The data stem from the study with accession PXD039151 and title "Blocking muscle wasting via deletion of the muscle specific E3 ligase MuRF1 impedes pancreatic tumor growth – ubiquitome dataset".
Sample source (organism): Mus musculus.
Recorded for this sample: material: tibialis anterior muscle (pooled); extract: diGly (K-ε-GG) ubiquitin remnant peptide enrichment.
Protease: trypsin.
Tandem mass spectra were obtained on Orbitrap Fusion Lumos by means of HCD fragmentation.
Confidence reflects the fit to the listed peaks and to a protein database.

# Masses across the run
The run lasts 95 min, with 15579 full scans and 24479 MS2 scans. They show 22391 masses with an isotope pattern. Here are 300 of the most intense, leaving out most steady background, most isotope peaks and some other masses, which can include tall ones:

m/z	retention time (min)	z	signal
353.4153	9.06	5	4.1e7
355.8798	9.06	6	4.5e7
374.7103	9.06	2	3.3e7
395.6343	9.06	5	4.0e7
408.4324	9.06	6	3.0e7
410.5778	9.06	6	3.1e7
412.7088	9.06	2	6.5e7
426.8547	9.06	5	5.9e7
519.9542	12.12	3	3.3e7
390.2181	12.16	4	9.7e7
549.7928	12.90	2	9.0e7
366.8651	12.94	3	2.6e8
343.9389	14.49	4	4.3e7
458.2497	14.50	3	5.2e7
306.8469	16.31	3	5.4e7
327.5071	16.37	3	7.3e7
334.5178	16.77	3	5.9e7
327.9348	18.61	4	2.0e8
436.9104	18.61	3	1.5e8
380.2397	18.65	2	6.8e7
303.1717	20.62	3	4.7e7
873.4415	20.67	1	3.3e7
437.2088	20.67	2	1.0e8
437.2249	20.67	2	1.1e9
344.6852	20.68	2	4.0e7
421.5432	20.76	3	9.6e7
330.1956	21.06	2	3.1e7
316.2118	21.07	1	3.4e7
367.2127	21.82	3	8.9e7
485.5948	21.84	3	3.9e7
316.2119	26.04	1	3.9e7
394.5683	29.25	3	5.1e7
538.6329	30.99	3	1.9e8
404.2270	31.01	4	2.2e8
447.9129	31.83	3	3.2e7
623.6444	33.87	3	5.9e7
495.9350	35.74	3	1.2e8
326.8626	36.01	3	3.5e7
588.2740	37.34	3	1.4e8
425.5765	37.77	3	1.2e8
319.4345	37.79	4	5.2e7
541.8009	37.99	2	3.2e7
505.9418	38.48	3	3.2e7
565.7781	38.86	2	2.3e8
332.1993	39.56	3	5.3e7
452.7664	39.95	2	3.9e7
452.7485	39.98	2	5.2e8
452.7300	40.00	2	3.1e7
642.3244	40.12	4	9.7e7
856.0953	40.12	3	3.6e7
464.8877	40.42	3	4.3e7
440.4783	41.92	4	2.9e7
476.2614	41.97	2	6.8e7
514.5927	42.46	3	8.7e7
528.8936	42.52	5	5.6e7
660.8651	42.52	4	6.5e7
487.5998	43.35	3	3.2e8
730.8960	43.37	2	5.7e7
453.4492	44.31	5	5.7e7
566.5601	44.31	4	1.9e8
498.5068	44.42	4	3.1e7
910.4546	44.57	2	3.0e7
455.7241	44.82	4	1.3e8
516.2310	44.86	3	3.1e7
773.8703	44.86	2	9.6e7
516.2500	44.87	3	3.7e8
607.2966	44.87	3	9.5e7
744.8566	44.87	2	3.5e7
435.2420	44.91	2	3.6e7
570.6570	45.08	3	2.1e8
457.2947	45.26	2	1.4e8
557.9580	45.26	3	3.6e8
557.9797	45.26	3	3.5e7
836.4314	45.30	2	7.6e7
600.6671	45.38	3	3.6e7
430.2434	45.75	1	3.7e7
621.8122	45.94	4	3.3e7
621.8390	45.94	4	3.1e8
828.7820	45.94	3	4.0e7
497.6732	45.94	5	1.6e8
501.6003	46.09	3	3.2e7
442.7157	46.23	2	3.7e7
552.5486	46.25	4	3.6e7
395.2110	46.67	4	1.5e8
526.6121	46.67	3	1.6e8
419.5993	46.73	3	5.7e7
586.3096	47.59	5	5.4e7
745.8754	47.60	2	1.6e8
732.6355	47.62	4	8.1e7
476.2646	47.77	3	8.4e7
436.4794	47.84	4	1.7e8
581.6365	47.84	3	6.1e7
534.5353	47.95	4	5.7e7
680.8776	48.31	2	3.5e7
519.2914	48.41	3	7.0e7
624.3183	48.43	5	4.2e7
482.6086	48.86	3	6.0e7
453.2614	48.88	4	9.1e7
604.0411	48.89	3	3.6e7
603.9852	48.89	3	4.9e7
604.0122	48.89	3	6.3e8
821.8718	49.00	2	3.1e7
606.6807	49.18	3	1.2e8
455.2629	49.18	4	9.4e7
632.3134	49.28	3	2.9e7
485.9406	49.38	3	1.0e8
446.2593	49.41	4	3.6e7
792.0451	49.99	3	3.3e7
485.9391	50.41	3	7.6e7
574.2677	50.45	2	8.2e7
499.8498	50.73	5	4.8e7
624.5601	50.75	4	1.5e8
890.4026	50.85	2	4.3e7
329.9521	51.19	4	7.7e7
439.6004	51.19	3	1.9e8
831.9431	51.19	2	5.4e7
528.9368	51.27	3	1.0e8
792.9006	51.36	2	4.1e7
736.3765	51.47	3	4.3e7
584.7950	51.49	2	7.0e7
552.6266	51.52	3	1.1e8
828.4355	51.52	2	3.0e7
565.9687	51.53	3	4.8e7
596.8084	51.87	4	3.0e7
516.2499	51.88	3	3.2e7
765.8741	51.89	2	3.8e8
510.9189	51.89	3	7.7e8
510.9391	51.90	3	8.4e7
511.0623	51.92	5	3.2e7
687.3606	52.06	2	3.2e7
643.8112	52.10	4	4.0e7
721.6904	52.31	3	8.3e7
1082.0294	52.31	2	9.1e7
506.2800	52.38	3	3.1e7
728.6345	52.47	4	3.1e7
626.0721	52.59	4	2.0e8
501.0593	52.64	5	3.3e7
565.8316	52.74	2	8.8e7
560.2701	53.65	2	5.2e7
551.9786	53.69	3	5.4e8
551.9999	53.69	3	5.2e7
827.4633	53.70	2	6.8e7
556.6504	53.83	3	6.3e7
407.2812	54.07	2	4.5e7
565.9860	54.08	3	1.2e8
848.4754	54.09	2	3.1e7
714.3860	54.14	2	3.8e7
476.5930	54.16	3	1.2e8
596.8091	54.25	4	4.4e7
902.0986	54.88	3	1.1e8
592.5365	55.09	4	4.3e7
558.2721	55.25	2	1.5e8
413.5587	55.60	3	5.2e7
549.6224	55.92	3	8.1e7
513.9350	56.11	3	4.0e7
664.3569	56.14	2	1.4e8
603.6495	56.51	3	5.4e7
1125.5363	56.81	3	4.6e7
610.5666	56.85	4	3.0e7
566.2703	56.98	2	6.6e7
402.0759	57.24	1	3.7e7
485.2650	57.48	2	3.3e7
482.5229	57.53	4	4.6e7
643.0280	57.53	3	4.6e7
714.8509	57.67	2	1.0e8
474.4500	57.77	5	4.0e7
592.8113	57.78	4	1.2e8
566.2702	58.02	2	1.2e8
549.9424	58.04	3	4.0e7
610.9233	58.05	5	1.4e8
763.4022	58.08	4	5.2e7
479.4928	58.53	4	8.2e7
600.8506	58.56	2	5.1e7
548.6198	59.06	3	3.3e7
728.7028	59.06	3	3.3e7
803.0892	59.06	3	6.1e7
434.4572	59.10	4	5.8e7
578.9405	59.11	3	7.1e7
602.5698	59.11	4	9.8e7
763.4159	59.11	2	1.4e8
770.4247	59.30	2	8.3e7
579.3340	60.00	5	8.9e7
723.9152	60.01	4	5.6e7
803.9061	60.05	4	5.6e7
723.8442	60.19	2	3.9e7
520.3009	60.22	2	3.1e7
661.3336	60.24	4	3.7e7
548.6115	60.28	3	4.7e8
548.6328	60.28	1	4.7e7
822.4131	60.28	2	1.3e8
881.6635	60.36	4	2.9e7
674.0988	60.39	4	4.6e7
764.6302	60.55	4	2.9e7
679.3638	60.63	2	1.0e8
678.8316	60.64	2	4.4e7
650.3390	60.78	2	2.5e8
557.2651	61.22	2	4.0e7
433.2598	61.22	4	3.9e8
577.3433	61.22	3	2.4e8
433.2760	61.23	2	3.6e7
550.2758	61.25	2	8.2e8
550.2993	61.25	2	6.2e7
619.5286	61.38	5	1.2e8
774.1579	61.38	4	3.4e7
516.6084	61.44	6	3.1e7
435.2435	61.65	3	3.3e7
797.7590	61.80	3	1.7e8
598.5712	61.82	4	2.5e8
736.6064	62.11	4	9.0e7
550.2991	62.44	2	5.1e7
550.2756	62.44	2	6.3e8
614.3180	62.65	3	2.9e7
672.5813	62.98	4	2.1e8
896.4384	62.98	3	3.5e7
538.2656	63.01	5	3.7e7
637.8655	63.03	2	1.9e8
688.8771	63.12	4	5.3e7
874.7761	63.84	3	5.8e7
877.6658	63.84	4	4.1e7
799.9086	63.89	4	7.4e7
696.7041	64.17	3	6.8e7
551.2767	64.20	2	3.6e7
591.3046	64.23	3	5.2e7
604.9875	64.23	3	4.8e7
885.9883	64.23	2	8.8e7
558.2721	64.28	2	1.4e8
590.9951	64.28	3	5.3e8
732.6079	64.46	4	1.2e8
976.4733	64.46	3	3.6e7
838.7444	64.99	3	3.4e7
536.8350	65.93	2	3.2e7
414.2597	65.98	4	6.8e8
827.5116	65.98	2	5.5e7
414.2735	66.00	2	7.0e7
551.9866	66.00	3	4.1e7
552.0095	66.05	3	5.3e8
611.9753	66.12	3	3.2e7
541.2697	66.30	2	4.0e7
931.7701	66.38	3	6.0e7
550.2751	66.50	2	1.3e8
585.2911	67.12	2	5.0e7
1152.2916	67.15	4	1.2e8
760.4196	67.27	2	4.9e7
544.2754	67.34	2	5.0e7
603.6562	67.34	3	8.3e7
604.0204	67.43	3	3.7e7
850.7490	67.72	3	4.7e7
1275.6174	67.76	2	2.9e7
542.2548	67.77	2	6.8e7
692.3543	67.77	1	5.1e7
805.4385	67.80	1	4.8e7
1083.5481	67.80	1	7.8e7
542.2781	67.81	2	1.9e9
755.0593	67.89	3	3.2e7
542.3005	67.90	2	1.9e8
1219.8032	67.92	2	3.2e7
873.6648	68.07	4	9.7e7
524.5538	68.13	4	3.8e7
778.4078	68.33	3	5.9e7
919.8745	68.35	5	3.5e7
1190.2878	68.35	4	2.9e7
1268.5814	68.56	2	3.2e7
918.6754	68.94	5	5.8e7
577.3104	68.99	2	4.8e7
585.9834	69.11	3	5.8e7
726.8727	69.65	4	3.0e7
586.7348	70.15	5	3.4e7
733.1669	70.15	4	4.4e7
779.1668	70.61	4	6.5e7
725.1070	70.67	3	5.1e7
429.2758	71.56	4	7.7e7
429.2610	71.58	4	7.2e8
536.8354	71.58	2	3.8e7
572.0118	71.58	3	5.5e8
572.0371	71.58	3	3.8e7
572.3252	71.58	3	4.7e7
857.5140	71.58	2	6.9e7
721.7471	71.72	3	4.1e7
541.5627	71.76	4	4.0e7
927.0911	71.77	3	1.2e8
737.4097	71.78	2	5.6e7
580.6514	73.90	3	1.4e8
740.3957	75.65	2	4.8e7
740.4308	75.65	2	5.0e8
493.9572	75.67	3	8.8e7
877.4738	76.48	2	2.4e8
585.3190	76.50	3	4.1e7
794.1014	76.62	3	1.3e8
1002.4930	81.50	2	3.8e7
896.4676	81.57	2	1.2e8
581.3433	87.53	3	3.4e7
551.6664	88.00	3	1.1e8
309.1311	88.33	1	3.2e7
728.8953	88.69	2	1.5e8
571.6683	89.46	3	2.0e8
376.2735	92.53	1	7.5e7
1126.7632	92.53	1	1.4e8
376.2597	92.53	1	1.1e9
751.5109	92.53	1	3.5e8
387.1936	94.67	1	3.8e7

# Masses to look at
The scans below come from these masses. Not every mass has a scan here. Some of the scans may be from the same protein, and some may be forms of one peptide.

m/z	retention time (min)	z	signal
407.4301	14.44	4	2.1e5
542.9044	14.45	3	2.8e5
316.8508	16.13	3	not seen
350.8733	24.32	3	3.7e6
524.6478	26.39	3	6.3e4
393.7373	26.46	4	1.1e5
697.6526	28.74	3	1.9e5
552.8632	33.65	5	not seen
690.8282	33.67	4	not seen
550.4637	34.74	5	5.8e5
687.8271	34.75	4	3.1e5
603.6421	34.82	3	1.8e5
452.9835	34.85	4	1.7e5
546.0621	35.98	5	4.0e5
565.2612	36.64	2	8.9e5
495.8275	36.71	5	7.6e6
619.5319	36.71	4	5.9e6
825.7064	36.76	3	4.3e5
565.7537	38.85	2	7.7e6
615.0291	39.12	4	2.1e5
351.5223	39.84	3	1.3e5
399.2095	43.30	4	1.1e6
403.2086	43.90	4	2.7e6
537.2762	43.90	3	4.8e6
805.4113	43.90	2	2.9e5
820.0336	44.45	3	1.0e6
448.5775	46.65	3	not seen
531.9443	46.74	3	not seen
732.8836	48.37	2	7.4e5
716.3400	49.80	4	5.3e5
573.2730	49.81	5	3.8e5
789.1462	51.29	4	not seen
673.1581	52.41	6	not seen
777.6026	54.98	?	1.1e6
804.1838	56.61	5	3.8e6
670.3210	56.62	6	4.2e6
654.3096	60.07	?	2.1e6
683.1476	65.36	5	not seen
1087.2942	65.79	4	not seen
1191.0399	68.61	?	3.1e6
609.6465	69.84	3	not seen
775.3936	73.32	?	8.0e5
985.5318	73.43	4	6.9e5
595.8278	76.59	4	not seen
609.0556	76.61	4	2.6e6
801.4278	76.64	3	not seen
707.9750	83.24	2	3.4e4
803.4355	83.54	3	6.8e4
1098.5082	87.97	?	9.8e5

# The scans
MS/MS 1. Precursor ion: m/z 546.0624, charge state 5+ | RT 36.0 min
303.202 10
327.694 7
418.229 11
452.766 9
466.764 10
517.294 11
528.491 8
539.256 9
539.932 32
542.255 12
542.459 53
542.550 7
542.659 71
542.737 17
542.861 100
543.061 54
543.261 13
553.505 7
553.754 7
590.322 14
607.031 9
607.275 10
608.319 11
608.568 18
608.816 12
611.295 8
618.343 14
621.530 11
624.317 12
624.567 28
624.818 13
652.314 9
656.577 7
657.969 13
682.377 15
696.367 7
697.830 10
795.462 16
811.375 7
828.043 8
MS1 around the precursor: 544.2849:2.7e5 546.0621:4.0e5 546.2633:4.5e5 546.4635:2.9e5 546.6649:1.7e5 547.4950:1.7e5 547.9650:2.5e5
Assignments: y3 303.202; y4 418.229; y5 517.294; y6 618.343; b5 682.377; b6 795.462; b7^2+ 466.764; b17^3+ 657.969; parent-H2O^5+ 542.459; parent-NH3^5+ 542.659; parent-NH3^5+ iso1 542.861; parent-NH3^5+ iso2 543.061; parent-NH3^5+ iso3 543.261
Putative IDs:
  LRQFHLHWGSSD(-h2o)DHGSEHTVDGVK (confidence 0.10)
  LRQFHLHWGSSDD(-h2o)HGSEHTVDGVK (confidence 0.10)
  LRQFHLHWGSS(-h2o)DDHGSEHTVDGVK (confidence 0.05)
  LRQFHLHWGS(-h2o)SDDHGSEHTVDGVK (confidence 0.05)
Too few site-determining ions to place the modification firmly.

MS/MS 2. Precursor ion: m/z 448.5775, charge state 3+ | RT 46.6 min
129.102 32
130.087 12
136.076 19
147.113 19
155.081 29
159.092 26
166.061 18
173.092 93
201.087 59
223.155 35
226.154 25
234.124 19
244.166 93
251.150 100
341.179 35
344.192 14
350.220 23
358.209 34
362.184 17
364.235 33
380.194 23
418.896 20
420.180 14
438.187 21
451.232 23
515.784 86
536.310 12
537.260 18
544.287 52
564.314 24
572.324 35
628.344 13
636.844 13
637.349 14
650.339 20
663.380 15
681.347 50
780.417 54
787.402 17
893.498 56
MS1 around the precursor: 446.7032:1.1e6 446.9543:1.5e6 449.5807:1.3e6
Assignments: y1 147.113; y2 244.166; y3 358.209; y4 544.287; y5 681.347; y5^2+ 341.179; y6 780.417; y7 893.498; y8^2+ 515.784; y8^3+ 344.192; y9^2+ 572.324; y10^2+ 636.844; b2 201.087; b4 451.232; b5 564.314; b6 663.380; y1-H2O 129.102; y1-NH3 130.087; y2-H2O 226.154; a2 173.092; internal LH-CO 223.155; internal LH 251.150; internal HLV 350.220; internal ELH-H2O 362.184; internal LHL 364.235; internal ELH 380.194; internal HWN 438.187; internal VHWN 537.260; W immonium 159.092; y10^2+ iso1 637.349
Putative IDs:
  AELHLVHWNPK (confidence 0.99)

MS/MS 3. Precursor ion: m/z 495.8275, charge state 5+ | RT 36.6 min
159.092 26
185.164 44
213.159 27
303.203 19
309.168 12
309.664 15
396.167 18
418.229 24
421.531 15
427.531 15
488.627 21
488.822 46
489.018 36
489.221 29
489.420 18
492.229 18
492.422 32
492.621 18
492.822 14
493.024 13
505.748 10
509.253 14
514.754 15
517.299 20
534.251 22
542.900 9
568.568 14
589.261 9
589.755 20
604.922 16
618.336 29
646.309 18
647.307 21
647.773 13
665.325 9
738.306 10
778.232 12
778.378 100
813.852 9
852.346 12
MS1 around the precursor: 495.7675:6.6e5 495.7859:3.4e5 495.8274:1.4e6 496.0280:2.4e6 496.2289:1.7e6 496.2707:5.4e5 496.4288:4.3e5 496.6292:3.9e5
Assignments: y3 303.203; y4 418.229; y5 517.299; y6 618.336; y10^2+ 514.754; y12^3+ 427.531; y16^2+ 813.852; y16^3+ 542.900; y17^3+ 604.922; y10-H2O^2+ 505.748; b3-NH3 396.167; b4-NH3 509.253; b5-NH3 646.309; b10-H2O^2+ 589.261; b10-NH3^2+ 589.755; b15-NH3^2+ 852.346; parent-H2O^5+ 492.229; parent-NH3^5+ 492.422; W immonium 159.092; parent-NH3^5+ iso1 492.621; parent-NH3^5+ iso2 492.822; parent-NH3^5+ iso3 493.024
Putative IDs:
  QFHLHWGSSDDHGSEHTVDGVK (confidence 0.90)

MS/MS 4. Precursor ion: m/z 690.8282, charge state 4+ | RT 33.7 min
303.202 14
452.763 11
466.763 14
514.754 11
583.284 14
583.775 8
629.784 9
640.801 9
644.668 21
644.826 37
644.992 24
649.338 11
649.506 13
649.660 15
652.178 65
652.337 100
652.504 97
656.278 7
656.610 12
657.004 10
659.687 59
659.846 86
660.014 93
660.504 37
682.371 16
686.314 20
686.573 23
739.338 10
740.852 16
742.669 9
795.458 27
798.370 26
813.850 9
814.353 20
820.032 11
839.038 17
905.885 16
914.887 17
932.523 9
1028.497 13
Assignments: y3 303.202; y10 1028.497; y10^2+ 514.754; y11^2+ 583.284; y12^2+ 640.801; y16^2+ 813.850; y17^2+ 914.887; y20^3+ 739.338; b5 682.371; b6 795.458; b7 932.523; b7^2+ 466.763; b12^2+ 740.852; b13^2+ 798.370; b21^3+ 820.032; b22^3+ 839.038; y17-H2O^2+ 905.885; parent-H2O^4+ 686.314; parent-NH3^4+ 686.573
Putative IDs:
  LRQFHLHW(ox)GSSDDHGSEHTVDGVK (confidence 0.40)

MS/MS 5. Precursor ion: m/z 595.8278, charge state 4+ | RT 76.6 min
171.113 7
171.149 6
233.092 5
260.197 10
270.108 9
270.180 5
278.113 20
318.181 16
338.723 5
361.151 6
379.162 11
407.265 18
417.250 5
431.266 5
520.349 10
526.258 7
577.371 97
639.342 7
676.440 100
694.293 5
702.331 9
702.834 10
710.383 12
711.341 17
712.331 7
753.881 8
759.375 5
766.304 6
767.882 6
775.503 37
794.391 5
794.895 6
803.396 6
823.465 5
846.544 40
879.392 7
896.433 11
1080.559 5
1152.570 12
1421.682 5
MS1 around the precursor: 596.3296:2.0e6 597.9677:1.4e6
Assignments: y2 260.197; y3 407.265; y4 520.349; y5 577.371; y6 676.440; y6^2+ 338.723; y7 775.503; y8 846.544; b2 278.113; b3 379.162; b10 1152.570; b13 1421.682; b13^2+ 711.341; b14^2+ 767.882; b15^2+ 803.396; b3-H2O 361.151; b7-NH3 766.304; b8-NH3 879.392; b13-H2O^2+ 702.331; b14-NH3^2+ 759.375; b15-H2O^2+ 794.391; internal GI 171.113; internal PDG 270.108; internal AVV 270.180; internal GIF 318.181; internal VGIF 417.250; internal GIFL 431.266; b13-H2O^2+ iso1 702.834; b15-H2O^2+ iso1 794.895
Putative IDs:
  YNTFGEALKQPDGIAVVGIFLK (confidence 0.99)

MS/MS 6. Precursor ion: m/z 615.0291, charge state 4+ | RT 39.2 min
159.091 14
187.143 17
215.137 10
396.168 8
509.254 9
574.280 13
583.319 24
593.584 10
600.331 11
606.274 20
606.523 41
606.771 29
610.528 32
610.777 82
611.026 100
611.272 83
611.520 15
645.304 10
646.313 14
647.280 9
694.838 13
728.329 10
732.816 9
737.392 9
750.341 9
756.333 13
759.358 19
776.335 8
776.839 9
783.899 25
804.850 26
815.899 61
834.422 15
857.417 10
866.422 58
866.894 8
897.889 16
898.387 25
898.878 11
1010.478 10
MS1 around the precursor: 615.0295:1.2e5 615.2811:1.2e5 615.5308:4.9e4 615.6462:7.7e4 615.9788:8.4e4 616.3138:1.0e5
Assignments: y6 600.331; y7 737.392; y8 866.422; y10 1010.478; y11^2+ 574.280; y14^2+ 732.816; y15^2+ 776.335; y16^2+ 804.850; y17^2+ 897.889; y6-NH3 583.319; b3-NH3 396.168; b4-NH3 509.254; b5-NH3 646.313; b11-NH3^2+ 647.280; parent-H2O^4+ 610.528; parent-NH3^4+ 610.777; W immonium 159.091; parent-NH3^4+ iso1 611.026; parent-NH3^4+ iso2 611.272; parent-NH3^4+ iso3 611.520; y15^2+ iso1 776.839; y17^2+ iso1 898.387
Putative IDs:
  QFHLHWGSSDDHGSEHTVD(-h2o)GVK (confidence 0.20)
  QFHLHWGSSDDHGSEHT(-h2o)VDGVK (confidence 0.15)
Too few site-determining ions to place the modification firmly.

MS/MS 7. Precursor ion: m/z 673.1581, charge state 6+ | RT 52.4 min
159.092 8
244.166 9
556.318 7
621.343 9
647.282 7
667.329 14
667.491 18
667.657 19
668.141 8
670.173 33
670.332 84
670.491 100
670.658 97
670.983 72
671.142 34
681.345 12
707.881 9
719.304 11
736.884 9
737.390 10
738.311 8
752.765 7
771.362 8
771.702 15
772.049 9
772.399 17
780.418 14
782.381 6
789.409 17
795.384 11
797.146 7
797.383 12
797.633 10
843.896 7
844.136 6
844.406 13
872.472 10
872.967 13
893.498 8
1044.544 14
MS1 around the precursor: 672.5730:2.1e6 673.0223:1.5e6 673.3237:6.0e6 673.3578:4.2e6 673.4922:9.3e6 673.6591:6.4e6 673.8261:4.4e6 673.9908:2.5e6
Against scan 2, this peptide measures about 2690.19 Da heavier. Shared peaks include scan 2's y2, y5, y6 and y7.
Assignments: y2 244.166; y5 681.345; y6 780.418; y7 893.498; y12^2+ 707.881; y13^2+ 789.409; y16^3+ 621.343; W immonium 159.092
Putative IDs:
  QFHLHWGSSDDHGSEHTVDGVKYAAELHLVHWNPK (confidence 0.60)

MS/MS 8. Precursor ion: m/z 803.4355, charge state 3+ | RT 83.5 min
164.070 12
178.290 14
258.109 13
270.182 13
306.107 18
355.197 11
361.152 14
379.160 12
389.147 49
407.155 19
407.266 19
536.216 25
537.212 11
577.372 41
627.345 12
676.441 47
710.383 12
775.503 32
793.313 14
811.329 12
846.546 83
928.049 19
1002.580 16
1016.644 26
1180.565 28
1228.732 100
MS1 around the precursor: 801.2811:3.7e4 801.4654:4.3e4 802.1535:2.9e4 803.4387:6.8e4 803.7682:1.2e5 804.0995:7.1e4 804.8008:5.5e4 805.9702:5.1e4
Against scan 5, the neutral mass is about 28.00 Da heavier. The peaks in common include that scan's y3, y5, y6, y7 and y8. Shifted by that mass: scan 5's b2 to 306.107, b3 to 407.155, b10 to 1180.565.
Assignments: y3 407.266; y5 577.372; y6 676.441; y7 775.503; y8 846.546; y10 1016.644; y12 1228.732; y18^2+ 928.049; b2 306.107; b3 407.155; b7 811.329; b10 1180.565; b3-H2O 389.147; b4-H2O 536.216; b7-H2O 793.313; a1 164.070; a3 379.160; internal GEA 258.109; internal AVV 270.182
Putative IDs:
  (fo)-YNTFGEALKQPDGIAVVGIFLK (confidence 0.90)

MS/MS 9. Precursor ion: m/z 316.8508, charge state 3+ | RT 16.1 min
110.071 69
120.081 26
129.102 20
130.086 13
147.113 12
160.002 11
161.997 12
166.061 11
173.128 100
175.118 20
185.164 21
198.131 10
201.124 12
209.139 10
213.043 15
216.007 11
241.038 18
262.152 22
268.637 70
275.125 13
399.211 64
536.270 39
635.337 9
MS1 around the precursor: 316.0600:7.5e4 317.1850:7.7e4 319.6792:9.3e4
Assignments: y1 175.118; y2 262.152; y3 399.211; y4 536.270; y4^2+ 268.637; y5 635.337; b2 201.124; a2 173.128; internal HH 275.125; H immonium 110.071
Putative IDs:
  SLLVHHSR (confidence 0.99)

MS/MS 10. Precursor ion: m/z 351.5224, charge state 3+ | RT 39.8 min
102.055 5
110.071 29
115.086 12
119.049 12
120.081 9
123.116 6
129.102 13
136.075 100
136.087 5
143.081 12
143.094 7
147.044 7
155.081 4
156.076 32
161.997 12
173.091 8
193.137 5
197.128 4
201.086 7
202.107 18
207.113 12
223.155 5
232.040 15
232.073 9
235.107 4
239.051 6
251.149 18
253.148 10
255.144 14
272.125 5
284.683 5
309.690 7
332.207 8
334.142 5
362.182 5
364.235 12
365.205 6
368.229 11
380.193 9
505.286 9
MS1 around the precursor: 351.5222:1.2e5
Assignments: y1 156.076; y2 255.144; y3 368.229; y4 505.286; y4^2+ 253.148; y5^2+ 309.690; b2 235.107; y6-H2O^2+ 365.205; a2 207.113; internal AA-CO 115.086; internal AA 143.081; internal AE-CO 173.091; internal AE 201.086; internal LH-CO 223.155; internal LH 251.149; internal AAE 272.125; internal ELH-H2O 362.182; internal LHL 364.235; internal ELH 380.193; E immonium 102.055; H immonium 110.071; Y immonium 136.075
Putative IDs:
  YAAELHLVH (confidence 0.99)

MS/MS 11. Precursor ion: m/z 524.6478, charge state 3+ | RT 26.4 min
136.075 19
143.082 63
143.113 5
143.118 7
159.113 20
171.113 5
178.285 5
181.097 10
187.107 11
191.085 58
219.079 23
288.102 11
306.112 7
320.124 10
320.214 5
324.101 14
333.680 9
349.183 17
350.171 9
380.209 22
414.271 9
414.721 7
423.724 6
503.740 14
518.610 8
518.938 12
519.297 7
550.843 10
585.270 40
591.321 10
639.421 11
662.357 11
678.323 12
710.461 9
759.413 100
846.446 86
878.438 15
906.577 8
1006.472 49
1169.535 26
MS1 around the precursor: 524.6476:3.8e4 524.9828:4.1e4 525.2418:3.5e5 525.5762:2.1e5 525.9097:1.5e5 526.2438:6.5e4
Assignments: y3^2+ 159.113; y4 414.271; y6 639.421; y6^2+ 320.214; y7 710.461; y9 906.577; y11^2+ 550.843; b5^2+ 333.680
Putative IDs:
  QK(gg)TPPPVAPKPAVK (confidence 0.90)

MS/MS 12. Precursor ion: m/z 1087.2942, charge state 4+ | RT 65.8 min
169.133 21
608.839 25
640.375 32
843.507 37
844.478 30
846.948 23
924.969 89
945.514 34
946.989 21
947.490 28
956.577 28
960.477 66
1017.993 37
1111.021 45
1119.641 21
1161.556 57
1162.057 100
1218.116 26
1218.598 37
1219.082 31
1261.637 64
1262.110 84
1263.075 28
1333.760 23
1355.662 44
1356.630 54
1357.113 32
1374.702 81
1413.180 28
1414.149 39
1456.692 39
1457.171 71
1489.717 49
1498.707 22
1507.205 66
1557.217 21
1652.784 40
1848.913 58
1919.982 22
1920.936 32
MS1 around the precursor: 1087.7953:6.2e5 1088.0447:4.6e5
Assignments: no assignments
Putative IDs: not identified

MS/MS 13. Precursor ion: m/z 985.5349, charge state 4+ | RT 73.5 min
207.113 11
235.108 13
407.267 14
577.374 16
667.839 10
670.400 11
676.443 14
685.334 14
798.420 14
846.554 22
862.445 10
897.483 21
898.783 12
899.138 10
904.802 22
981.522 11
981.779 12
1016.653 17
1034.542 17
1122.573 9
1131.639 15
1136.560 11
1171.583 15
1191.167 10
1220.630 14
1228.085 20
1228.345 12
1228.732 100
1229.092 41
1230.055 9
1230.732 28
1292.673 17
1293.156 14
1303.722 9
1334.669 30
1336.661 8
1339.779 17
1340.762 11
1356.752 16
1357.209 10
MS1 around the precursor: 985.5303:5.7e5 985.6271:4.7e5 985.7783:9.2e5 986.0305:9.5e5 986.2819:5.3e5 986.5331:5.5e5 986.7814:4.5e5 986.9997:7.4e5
Compared with scan 5, this peptide measures about 1558.83 Da heavier. Recurring here: that scan's y3, y5, y6 and y8.
Assignments: y3 407.267; y5 577.374; y6 676.443; y8 846.554; y10 1016.653; y12 1228.732; b2 235.108; b6 685.334; b7 798.420; b8 897.483; b9 1034.542; b10 1220.630; b11 1334.669; b11^2+ 667.839; b20^2+ 1171.583; y13-NH3 1339.779; a2 207.113
Putative IDs:
  YAAELHLVHWNPKYNTFGEALKQPDGIAVVGIFLK (confidence 0.90)

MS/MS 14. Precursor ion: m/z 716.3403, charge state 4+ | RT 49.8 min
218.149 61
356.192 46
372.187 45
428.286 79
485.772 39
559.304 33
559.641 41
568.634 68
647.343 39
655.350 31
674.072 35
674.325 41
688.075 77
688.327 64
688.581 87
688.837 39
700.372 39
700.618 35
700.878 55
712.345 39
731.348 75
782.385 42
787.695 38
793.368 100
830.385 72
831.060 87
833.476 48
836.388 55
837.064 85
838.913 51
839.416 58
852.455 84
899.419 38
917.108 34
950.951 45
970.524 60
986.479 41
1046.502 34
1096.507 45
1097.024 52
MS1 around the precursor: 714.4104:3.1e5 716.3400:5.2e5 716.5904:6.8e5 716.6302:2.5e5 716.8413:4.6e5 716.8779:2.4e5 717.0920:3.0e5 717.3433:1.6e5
Assignments: y2 218.149; y4 428.286; y7 833.476; y8 970.524; y8^2+ 485.772; y10^2+ 647.343; y14^2+ 838.913; y16^2+ 950.951; y17^2+ 986.479; y18^3+ 712.345; y19^2+ 1096.507; y19^3+ 731.348; y20^3+ 793.368; y21^3+ 836.388; y22^3+ 917.108; y22^4+ 688.075; b2 356.192; y14-NH3^2+ 830.385; internal K(gg)E 372.187; y22^4+ iso1 688.327; y22^4+ iso2 688.581; y22^4+ iso3 688.837; y14^2+ iso1 839.416
Putative IDs:
  (ac)-AK(gg)EWGYASHNGPDHWHELYPIAK (confidence 0.99)

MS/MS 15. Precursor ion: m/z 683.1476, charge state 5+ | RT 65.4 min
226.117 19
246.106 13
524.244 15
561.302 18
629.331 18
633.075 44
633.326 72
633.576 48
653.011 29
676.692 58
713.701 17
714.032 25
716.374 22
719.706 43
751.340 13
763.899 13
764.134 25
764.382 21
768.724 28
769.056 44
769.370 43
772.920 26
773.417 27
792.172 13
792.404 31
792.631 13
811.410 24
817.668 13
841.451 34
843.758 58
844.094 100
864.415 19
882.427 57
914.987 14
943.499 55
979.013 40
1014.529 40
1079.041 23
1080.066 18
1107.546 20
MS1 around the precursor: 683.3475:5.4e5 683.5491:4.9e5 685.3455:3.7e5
Assignments: y11^2+ 716.374; y12^2+ 772.920; y13^2+ 841.451; y13^3+ 561.302; y14^2+ 914.987; y15^2+ 943.499; y15^3+ 629.331; y16^2+ 979.013; y16^3+ 653.011; y17^2+ 1014.529; y17^3+ 676.692; y18^2+ 1079.041; y18^3+ 719.706; y19^3+ 768.724; y20^3+ 792.404; y21^3+ 811.410; y22^3+ 843.758; b3 246.106; b9 882.427; b12 1107.546; b8-H2O 751.340; b9-H2O 864.415; internal PGA 226.117; y19^3+ iso1 769.056; y12^2+ iso1 773.417; y22^3+ iso1 844.094
Putative IDs:
  SGTIGSHELPGAFEAAGFHLNEHLYSMIIRR with an M+1 precursor (confidence 0.90)

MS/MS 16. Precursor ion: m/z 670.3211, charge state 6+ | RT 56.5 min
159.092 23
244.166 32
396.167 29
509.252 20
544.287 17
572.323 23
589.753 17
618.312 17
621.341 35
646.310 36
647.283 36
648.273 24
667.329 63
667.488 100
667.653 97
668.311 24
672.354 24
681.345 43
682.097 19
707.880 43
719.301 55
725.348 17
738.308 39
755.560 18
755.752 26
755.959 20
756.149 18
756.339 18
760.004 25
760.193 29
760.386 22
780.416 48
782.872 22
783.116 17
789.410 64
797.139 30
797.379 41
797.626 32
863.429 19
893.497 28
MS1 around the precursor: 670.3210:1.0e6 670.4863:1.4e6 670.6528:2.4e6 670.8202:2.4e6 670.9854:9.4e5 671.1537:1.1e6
Compared with scan 2, this peptide measures about 2673.17 Da heavier. Recurring here: that scan's y2, y4, y5, y6, y7 and y9^2+.
Assignments: y2 244.166; y4 544.287; y5 681.345; y6 780.416; y7 893.497; y9^2+ 572.323; y11^2+ 672.354; y12^2+ 707.880; y13^2+ 789.410; y16^3+ 621.341; b3 396.167; b4 509.252; b5 646.310; b10^2+ 589.753; b19^3+ 719.301; b20^3+ 738.308; a5 618.312; parent-NH3^6+ 667.488; W immonium 159.092; parent-NH3^6+ iso1 667.653
Putative IDs:
  (pyro)-QFHLHWGSSDDHGSEHTVDGVKYAAELHLVHWNPK (confidence 0.90)

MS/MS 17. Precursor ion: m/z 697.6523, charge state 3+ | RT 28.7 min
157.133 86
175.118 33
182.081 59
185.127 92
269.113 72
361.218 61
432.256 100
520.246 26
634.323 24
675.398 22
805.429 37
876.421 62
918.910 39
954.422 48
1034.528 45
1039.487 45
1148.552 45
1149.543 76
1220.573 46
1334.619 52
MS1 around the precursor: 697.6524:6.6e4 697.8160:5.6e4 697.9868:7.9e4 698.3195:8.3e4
Assignments: y1 175.118; y3 361.218; y4 432.256; y6 805.429; y9 1148.552; b2 185.127; a2 157.133
Putative IDs:
  LAADEEENADNNMK(gg)ASVR (confidence 0.90)

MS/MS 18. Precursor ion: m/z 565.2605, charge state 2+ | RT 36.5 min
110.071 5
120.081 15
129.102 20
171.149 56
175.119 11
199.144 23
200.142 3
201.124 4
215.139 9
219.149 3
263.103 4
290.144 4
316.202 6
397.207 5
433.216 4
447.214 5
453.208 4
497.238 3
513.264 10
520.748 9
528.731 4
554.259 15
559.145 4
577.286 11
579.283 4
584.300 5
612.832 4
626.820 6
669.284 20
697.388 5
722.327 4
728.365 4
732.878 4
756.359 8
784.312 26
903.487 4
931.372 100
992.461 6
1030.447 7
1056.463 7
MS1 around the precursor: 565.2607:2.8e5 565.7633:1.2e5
Assignments: y1 175.119; y2 290.144; y3 453.208; y4 554.259; y5 669.284; y6 784.312; y7 931.372; y8 1030.447; b2 199.144; a2 171.149; internal FD 263.103; F immonium 120.081
Putative IDs:
  VVFDDTYDR (confidence 0.99)

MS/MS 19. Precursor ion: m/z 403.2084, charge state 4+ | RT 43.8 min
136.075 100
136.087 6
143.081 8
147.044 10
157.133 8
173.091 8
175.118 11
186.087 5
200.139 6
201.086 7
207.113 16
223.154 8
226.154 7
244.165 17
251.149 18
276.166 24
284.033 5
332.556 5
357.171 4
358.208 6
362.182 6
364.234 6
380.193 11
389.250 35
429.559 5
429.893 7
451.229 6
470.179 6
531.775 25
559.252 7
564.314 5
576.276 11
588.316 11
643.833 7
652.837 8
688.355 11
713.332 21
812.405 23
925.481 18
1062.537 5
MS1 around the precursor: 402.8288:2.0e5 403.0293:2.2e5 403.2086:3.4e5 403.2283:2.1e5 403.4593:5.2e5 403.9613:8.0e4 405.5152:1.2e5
Relative to scan 10, this peptide measures about 557.26 Da heavier. Shifted by that mass, divided by the ion's charge: scan 10's y1 to 713.332 (y5 here), y2 to 812.405 (y6 here), y3 to 925.481 (y7 here), y4 to 1062.537 (y8 here), y4^2+ to 531.775 (y8^2+ here).
Assignments: y2 244.165; y3 358.208; y4 576.276; y5 713.332; y5^2+ 357.171; y6 812.405; y7 925.481; y8 1062.537; y8^2+ 531.775; y9^2+ 588.316; y10^2+ 652.837; y11^2+ 688.355; y2-H2O 226.154; y4-NH3 559.252; y10-H2O^2+ 643.833; a2 207.113; internal AA 143.081; internal AE-CO 173.091; internal AE 201.086; internal LH-CO 223.154; internal LH 251.149; internal ELH-H2O 362.182; internal LHL 364.234; internal ELH 380.193; internal AELH 451.229; internal HW(diox)N 470.179; Y immonium 136.075
Putative IDs:
  YAAELHLVHW(diox)NPK (confidence 0.90)

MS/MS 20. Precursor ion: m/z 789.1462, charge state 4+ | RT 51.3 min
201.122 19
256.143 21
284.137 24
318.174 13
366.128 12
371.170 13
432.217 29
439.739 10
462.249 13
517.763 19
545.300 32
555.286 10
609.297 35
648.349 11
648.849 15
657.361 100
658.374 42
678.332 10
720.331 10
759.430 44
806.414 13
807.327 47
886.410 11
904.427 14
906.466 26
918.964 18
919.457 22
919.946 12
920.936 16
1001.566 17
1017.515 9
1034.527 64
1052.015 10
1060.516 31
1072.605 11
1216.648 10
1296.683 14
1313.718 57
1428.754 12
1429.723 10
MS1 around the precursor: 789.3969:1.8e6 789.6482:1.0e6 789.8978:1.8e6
Assignments: y3 318.174; y4 432.217; y5 545.300; y6 658.374; y7 759.430; y8 1001.566; y9 1072.605; y11 1216.648; y12 1313.718; y12^2+ 657.361; y13 1428.754; y17^2+ 918.964; y19^2+ 1060.516; b5 609.297; b8 906.466; b9 1034.527; b9^2+ 517.763; b16^2+ 920.936; y12-NH3 1296.683; y12-H2O^2+ 648.349; y12-NH3^2+ 648.849; y19-NH3^2+ 1052.015; a2 201.122; internal PW-CO 256.143; internal PW 284.137; internal SYD 366.128; internal PWS 371.170; internal PGSAK(gg) 555.286
Putative IDs:
  DIKHDPSLQPWSASYDPGSAK(gg)TILNNGK (confidence 0.90)

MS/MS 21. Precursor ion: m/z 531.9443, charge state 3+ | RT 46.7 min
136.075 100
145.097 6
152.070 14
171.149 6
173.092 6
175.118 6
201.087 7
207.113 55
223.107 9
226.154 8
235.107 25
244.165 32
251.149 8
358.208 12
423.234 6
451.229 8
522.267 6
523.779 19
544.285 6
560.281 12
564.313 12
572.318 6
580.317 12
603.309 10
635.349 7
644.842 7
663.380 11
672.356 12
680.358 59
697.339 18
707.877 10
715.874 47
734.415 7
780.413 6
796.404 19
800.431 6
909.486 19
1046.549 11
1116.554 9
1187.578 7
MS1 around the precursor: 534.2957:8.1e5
Compared with scan 19, this peptide measures about 15.99 Da lighter. Shared peaks include scan 19's y2 and y3. Moved by the same mass: that scan's y4 to 560.281, y5 to 697.339, y6 to 796.404, y7 to 909.486, y8 to 1046.549.
Assignments: y2 244.165; y3 358.208; y4 560.281; y5 697.339; y6 796.404; y7 909.486; y8 1046.549; y8^2+ 523.779; y9^2+ 580.317; y10^2+ 644.842; y11^2+ 680.358; y12^2+ 715.874; b2 235.107; y2-H2O 226.154; a2 207.113; internal AE-CO 173.092; internal AE 201.087; internal LH 251.149; internal AELH 451.229; Y immonium 136.075
Putative IDs:
  YAAELHLVHW(ox)NPK (confidence 0.65)
  YAAELHLVH(ox)WNPK (confidence 0.10)
Too few site-determining ions to place the modification firmly.

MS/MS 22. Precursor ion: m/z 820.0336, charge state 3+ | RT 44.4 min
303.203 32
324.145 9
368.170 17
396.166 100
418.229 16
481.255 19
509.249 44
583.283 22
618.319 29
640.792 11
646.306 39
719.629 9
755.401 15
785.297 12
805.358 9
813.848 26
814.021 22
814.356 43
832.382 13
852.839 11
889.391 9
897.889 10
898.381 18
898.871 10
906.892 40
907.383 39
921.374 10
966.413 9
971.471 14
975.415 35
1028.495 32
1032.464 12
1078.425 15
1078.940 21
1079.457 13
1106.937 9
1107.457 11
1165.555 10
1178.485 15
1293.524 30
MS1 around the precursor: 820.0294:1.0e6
Against scan 3, the neutral mass is about 17.02 Da lighter. The peaks in common include that scan's y3, y4 and y16^2+.
Assignments: y3 303.203; y4 418.229; y7 755.401; y9 971.471; y10 1028.495; y11 1165.555; y11^2+ 583.283; y12^2+ 640.792; y16^2+ 813.848; y17^2+ 906.892; y18^2+ 975.415; b3 396.166; b4 509.249; b5 646.306; b6 832.382; b7 889.391; b10 1178.485; b11 1293.524; b19^2+ 1078.425; b20^2+ 1106.937; y17-H2O^2+ 897.889; y17-NH3^2+ 898.381; y18-H2O^2+ 966.413; a3 368.170; a4 481.255; parent-H2O^3+ 814.021; parent-NH3^3+ 814.356; internal HW 324.145
Putative IDs:
  (pyro)-QFHLHWGSSDDHGSEHTVDGVK (confidence 0.99)

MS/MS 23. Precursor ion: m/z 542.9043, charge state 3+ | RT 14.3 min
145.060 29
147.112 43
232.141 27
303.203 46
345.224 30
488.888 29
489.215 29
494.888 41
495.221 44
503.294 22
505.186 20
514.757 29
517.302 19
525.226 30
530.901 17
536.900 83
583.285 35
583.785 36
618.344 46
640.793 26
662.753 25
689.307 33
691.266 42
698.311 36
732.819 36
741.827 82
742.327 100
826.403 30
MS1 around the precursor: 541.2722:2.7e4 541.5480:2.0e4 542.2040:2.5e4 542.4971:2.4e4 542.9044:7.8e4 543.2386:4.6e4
Compared with scan 3, this peptide measures about 848.41 Da lighter. Shared peaks include that scan's y3, y5, y6 and y10^2+.
Assignments: y1 147.112; y3 303.203; y5 517.302; y6 618.344; y10^2+ 514.757; y11^2+ 583.285; y12^2+ 640.793; y13^2+ 698.311; y14^2+ 741.827; y14^3+ 494.888; b2 145.060; b10^2+ 505.186; b13^2+ 662.753; b14^2+ 691.266; y13-H2O^2+ 689.307; y14-H2O^2+ 732.819; parent-H2O^3+ 536.900; y14^3+ iso1 495.221; y11^2+ iso1 583.785; y14^2+ iso1 742.327
Putative IDs:
  GSSDDHGSEHTVDGVK (confidence 0.99)

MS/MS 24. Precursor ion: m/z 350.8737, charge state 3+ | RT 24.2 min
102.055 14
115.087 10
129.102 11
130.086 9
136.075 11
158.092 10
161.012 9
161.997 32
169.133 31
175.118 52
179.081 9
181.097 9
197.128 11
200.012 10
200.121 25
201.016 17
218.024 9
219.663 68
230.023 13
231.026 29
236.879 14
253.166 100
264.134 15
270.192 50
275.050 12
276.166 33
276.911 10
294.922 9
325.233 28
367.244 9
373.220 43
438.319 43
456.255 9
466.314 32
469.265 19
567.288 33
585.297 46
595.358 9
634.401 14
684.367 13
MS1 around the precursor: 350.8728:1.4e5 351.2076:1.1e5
Assignments: no assignments
Putative IDs: unassigned

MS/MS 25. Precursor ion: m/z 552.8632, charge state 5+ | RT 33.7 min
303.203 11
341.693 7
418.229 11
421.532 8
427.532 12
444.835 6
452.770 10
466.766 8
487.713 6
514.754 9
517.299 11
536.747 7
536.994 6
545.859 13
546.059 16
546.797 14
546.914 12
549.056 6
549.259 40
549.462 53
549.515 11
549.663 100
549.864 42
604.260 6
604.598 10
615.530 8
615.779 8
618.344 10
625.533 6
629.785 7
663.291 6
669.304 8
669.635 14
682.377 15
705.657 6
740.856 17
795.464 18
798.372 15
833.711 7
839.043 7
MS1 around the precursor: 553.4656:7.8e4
Compared with scan 3, the neutral mass is about 285.18 Da heavier. Shared peaks include scan 3's y3, y4, y5, y6, y10^2+ and y12^3+.
Assignments: y3 303.203; y4 418.229; y5 517.299; y6 618.344; y10^2+ 514.754; y12^3+ 427.532; b5 682.377; b5^2+ 341.693; b6 795.464; b7^2+ 466.766; b12^2+ 740.856; b13^2+ 798.372; b17^3+ 669.304; b22^3+ 839.043; parent-H2O^5+ 549.259; parent-NH3^5+ 549.462; parent-NH3^5+ iso1 549.663; parent-NH3^5+ iso2 549.864; b17^3+ iso1 669.635
Putative IDs:
  LRQFHLHW(ox)GSSDDHGSEHTVDGVK (confidence 0.65)

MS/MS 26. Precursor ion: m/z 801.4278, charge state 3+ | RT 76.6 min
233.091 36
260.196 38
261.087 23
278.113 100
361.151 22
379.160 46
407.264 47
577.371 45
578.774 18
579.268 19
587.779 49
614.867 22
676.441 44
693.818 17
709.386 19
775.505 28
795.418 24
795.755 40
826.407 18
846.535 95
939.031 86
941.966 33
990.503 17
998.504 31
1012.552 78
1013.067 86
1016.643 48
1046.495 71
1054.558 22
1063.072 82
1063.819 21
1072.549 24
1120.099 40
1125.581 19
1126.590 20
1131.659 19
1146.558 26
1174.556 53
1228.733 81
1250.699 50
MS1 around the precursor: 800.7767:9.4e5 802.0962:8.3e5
Against scan 5, this peptide measures about 21.98 Da heavier. Shared peaks include scan 5's b2, b3, y2, y3, y5, y6, y7 and y8. Shifted by that mass: that scan's b10 to 1174.556.
Assignments: y2 260.196; y3 407.264; y5 577.371; y6 676.441; y7 775.505; y8 846.535; y10 1016.643; y11 1131.659; y12 1228.733; y12^2+ 614.867; y18^2+ 939.031; y19^2+ 1012.552; y20^2+ 1063.072; y21^2+ 1120.099; b2 278.113; b3 379.160; b9 1046.495; b10 1174.556; b10^2+ 587.779; b12^2+ 693.818; b18^2+ 941.966; b19^2+ 998.504; y20-NH3^2+ 1054.558; b2-NH3 261.087; b3-H2O 361.151; b10-H2O^2+ 578.774; b10-NH3^2+ 579.268; a10 1146.558; parent-H2O^3+ 795.418; parent-NH3^3+ 795.755
Putative IDs:
  YNTFGEALKQPDGIAVVGIFLK and a sodium ion in place of a proton (+21.982 Da), position not fixed by the fragments (confidence 0.90)

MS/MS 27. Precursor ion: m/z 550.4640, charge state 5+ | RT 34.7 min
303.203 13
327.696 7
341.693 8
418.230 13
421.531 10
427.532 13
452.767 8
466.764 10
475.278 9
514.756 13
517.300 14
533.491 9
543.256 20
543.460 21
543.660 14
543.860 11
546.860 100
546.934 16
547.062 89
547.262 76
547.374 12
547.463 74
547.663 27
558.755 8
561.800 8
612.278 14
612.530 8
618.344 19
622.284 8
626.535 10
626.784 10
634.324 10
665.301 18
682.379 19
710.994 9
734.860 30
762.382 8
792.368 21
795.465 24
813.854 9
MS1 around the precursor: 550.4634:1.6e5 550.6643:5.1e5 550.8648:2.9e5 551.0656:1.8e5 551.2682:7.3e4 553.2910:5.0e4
Against scan 3, the neutral mass is about 273.18 Da heavier. The peaks in common include that scan's y3, y4, y5, y6, y10^2+, y12^3+ and y16^2+.
Assignments: y3 303.203; y4 418.230; y5 517.300; y6 618.344; y10^2+ 514.756; y12^3+ 427.532; y16^2+ 813.854; b5 682.379; b5^2+ 341.693; b6 795.465; b7^2+ 466.764; b8^2+ 561.800; b12^2+ 734.860; b13^2+ 792.368; b16^3+ 622.284; b17^3+ 665.301; b18^3+ 710.994; parent-H2O^5+ 546.860; parent-NH3^5+ 547.062; parent-NH3^5+ iso1 547.262; parent-NH3^5+ iso2 547.463; parent-NH3^5+ iso3 547.663
Putative IDs:
  LRQFHLHW(kyn)GSSDDHGSEHTVDGVK (confidence 0.90)

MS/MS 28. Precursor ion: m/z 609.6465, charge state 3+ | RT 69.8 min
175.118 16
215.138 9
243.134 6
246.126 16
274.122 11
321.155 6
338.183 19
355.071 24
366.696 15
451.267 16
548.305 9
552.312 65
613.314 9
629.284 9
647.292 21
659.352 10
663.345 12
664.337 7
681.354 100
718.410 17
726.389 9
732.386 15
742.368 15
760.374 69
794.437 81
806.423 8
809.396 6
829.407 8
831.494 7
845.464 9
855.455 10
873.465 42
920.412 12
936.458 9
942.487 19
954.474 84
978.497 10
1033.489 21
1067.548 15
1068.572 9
Assignments: y1 175.118; y2 338.183; y3 451.267; y4 552.312; y5 681.354; y6 794.437; y7 954.474; y8 1067.548; b6 647.292; b7 760.374; b8 873.465; b9 1033.489; y2-NH3 321.155; y5-H2O 663.345; y7-H2O 936.458; b6-H2O 629.284; b7-H2O 742.368; b8-H2O 855.455; a8 845.464; internal TI 215.138; internal LE 243.134; internal LC(cam)-CO 246.126; internal LC(cam) 274.122
Putative IDs:
  FGHGTFLLC(cam)LETIYR (confidence 0.99)

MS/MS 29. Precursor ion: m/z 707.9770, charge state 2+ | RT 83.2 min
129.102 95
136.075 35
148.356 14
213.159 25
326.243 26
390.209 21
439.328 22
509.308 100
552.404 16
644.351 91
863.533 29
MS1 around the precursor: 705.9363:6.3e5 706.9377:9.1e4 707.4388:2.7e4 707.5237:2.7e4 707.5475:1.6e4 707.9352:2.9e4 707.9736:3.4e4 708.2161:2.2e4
Assignments: y5 509.308; y8 863.533; b2 213.159; b3 326.243; b4 439.328; y1-H2O 129.102
Putative IDs:
  VLLLLLLQPPPAK (confidence 0.90)

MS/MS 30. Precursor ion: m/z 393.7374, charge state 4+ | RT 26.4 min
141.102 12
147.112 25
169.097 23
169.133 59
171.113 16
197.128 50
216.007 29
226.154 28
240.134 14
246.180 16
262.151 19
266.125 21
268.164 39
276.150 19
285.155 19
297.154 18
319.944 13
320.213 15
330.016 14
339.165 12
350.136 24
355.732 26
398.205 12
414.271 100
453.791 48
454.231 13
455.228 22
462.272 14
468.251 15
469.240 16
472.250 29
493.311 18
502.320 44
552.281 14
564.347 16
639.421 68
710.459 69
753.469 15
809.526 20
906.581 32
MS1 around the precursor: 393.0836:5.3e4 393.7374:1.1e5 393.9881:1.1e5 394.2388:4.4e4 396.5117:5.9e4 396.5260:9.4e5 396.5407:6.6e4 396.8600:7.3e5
The same neutral mass as scan 11, in a different charge state and at about the same time. Recurring here: that scan's y4, y6, y6^2+, y7 and y9.
Assignments: y1 147.112; y2 246.180; y4 414.271; y6 639.421; y6^2+ 320.213; y7 710.459; y7^2+ 355.732; y8 809.526; y9 906.581; y9^2+ 453.791; y10^2+ 502.320; b3 472.250; b4^2+ 285.155; b3-NH3 455.228; b4-NH3 552.281; b4-H2O^2+ 276.150; internal AP-CO 141.102; internal AP 169.097; internal PV-CO 169.133; internal VA 171.113; internal PV 197.128; internal PK 226.154; internal PVA 268.164; internal PPPVA 462.272; internal PVAPK 493.311
Putative IDs:
  QK(gg)TPPPVAPKPAVK (confidence 0.99)

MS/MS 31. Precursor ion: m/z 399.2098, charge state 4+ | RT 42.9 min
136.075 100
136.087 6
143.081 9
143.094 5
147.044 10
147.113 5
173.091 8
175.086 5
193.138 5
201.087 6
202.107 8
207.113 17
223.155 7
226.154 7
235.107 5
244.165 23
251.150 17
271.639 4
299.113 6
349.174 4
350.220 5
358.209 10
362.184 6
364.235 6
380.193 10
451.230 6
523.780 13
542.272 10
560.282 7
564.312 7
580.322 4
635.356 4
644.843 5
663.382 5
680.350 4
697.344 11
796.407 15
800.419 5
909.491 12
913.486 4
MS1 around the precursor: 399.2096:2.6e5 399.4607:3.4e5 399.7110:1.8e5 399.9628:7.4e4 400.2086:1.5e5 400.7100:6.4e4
Compared with scan 19, this peptide measures about 15.99 Da lighter. Recurring here: that scan's y2 and y3. Shifted by that mass, divided by the ion's charge: scan 19's y4 to 560.282, y5 to 697.344, y5^2+ to 349.174, y6 to 796.407, y7 to 909.491.
Assignments: y1 147.113; y2 244.165; y3 358.209; y4 560.282; y5 697.344; y5^2+ 349.174; y6 796.407; y7 909.491; y8^2+ 523.780; y9^2+ 580.322; y10^2+ 644.843; b2 235.107; y2-H2O 226.154; y4-H2O 542.272; a2 207.113; internal AA 143.081; internal AE-CO 173.091; internal AE 201.087; internal LH-CO 223.155; internal LH 251.150; internal HLV 350.220; internal ELH-H2O 362.184; internal LHL 364.235; internal ELH 380.193; internal AELH 451.230; Y immonium 136.075
Putative IDs:
  YAAELHLVHW(ox)NPK (confidence 0.75)

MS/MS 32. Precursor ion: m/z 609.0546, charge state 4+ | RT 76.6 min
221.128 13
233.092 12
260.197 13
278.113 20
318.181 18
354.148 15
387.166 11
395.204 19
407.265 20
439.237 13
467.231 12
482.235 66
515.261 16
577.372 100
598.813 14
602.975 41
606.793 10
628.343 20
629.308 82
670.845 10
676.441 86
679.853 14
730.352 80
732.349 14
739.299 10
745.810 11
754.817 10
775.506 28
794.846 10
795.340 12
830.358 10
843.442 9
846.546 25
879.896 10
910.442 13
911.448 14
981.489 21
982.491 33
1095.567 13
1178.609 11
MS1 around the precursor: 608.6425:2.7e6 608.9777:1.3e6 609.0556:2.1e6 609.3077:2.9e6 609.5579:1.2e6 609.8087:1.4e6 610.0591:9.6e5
Assignments: y2 260.197; y3 407.265; y5 577.372; y6 676.441; y7 775.506; y8 846.546; b2 278.113; internal GIF 318.181
Putative IDs:
  YNTFGEALKQPDGIAVVGIFLK with an iron(III) ion in place of three protons (+52.911 Da) (unlocalised) (confidence 0.40)

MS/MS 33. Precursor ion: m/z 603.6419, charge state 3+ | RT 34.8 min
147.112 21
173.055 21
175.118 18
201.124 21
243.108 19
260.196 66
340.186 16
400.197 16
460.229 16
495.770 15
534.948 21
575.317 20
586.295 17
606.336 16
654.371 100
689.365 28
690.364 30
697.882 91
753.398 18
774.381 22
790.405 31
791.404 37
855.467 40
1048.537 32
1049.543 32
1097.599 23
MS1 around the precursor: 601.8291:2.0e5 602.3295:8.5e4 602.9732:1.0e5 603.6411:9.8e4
Assignments: y1 147.112; y2 260.196; y6 855.467; y8 1097.599; y10^2+ 654.371; y11^2+ 697.882; b2 173.055; y11-NH3^2+ 689.365; y12-NH3^2+ 753.398; internal NQ 243.108; internal PIE 340.186
Putative IDs:
  GDNQSPIELHTK(gg)DIK (confidence 0.99)

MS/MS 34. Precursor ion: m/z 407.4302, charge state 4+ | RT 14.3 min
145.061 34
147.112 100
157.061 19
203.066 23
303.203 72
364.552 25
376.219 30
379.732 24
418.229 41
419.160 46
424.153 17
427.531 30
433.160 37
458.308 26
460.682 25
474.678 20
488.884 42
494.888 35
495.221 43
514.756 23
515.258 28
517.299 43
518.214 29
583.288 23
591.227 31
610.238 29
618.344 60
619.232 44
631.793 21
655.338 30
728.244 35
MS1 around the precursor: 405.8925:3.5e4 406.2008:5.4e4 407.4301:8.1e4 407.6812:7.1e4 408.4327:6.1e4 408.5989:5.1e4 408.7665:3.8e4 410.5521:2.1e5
The same neutral mass as scan 23, in a different charge state and at about the same time. Shared peaks include scan 23's b2, y1, y3, y5, y6, y10^2+, y11^2+ and y14^3+.
Assignments: y1 147.112; y3 303.203; y4 418.229; y5 517.299; y6 618.344; y10^2+ 514.756; y11^2+ 583.288; y12^3+ 427.531; y14^3+ 494.888; b2 145.061; y12-H2O^2+ 631.793; internal SD 203.066; y14^3+ iso1 495.221; y10^2+ iso1 515.258
Putative IDs:
  GSSDDHGSEHTVDGVK (confidence 0.99)

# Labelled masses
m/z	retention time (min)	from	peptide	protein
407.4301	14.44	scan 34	GSSDDHGSEHTVDGVK	Ca3
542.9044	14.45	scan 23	GSSDDHGSEHTVDGVK	Ca3
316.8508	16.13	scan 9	SLLVHHSR	Rpl3l
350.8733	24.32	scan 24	unknown	-
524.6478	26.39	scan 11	QK(gg)TPPPVAPKPAVK	Synpo2
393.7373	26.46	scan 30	QK(gg)TPPPVAPKPAVK	Synpo2
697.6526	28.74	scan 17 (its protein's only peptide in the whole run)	LAADEEENADNNMK(gg)ASVR	Tfrc (rests on one peptide)
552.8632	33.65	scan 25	LRQFHLHW(ox)GSSDDHGSEHTVDGVK (uncertain)	Ca3, if the peptide is right
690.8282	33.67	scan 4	LRQFHLHW(ox)GSSDDHGSEHTVDGVK (only a guess)	Ca3, if the peptide is right
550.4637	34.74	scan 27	LRQFHLHW(kyn)GSSDDHGSEHTVDGVK	Ca3
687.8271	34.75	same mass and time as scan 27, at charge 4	LRQFHLHW(kyn)GSSDDHGSEHTVDGVK	Ca3
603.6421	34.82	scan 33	GDNQSPIELHTK(gg)DIK	Ca3
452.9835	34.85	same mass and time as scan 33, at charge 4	GDNQSPIELHTK(gg)DIK	Ca3
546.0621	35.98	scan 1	LRQFHLHWGSSD(-h2o)DHGSEHTVDGVK (only a guess)	Ca3, if the peptide is right
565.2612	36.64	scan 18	VVFDDTYDR	Ca3
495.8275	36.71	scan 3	QFHLHWGSSDDHGSEHTVDGVK	Ca3
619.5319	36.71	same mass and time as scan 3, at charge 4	QFHLHWGSSDDHGSEHTVDGVK	Ca3
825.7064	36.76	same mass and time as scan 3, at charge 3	QFHLHWGSSDDHGSEHTVDGVK	Ca3
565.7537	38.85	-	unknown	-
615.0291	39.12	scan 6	QFHLHWGSSDDHGSEHTVD(-h2o)GVK (only a guess)	Ca3, if the peptide is right
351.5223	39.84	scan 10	YAAELHLVH	Ca3 (or a close relative)
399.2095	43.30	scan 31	YAAELHLVHW(ox)NPK (uncertain)	Ca3, if the peptide is right
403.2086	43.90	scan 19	YAAELHLVHW(diox)NPK	Ca3
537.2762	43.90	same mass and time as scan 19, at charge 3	YAAELHLVHW(diox)NPK	Ca3
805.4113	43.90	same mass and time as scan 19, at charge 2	YAAELHLVHW(diox)NPK	Ca3
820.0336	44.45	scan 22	(pyro)-QFHLHWGSSDDHGSEHTVDGVK	Ca3
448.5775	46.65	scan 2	AELHLVHWNPK	Ca3
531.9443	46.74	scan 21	YAAELHLVHW(ox)NPK (uncertain)	Ca3, if the peptide is right
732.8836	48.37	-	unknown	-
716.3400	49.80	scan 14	(ac)-AK(gg)EWGYASHNGPDHWHELYPIAK	Ca3
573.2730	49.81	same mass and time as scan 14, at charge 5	(ac)-AK(gg)EWGYASHNGPDHWHELYPIAK	Ca3
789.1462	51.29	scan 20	DIKHDPSLQPWSASYDPGSAK(gg)TILNNGK	Ca3
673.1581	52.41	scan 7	QFHLHWGSSDDHGSEHTVDGVKYAAELHLVHWNPK (uncertain)	Ca3, if the peptide is right
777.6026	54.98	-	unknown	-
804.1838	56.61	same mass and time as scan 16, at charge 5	(pyro)-QFHLHWGSSDDHGSEHTVDGVKYAAELHLVHWNPK	Ca3
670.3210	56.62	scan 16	(pyro)-QFHLHWGSSDDHGSEHTVDGVKYAAELHLVHWNPK	Ca3
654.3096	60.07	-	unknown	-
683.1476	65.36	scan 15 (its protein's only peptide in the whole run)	SGTIGSHELPGAFEAAGFHLNEHLYSMIIRR with an M+1 precursor	Capns1 (rests on one peptide)
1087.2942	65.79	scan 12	unknown	-
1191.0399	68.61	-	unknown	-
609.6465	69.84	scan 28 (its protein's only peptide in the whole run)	FGHGTFLLC(cam)LETIYR	Hdhd5 (rests on one peptide)
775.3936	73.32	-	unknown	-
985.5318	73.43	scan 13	YAAELHLVHWNPKYNTFGEALKQPDGIAVVGIFLK	Ca3
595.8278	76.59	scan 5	YNTFGEALKQPDGIAVVGIFLK	Ca3
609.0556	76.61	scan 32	YNTFGEALKQPDGIAVVGIFLK with an iron(III) ion in place of three protons (+52.911 Da) (unlocalised) (only a guess)	Ca3, if the peptide is right
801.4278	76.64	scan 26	YNTFGEALKQPDGIAVVGIFLK + a sodium ion in place of a proton (+21.982 Da) (site open)	Ca3
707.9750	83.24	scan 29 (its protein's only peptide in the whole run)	VLLLLLLQPPPAK	F8a1 (rests on one peptide)
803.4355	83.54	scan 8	(fo)-YNTFGEALKQPDGIAVVGIFLK	Ca3
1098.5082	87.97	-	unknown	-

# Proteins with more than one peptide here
- Scans 2, 3, 5, 8, 10, 13, 14, 16, 18, 19, 20, 22, 23, 26, 27, 33 and 34: 13 peptides of Carbonic anhydrase 3 (Ca3, P16015). These scans cover residues 2-64, 68-76 and 90-148 of its 260 residues. 1 of the peptides could also come from a close relative. Scans 1, 4, 6, 7, 21, 25, 31 and 32 may belong here too.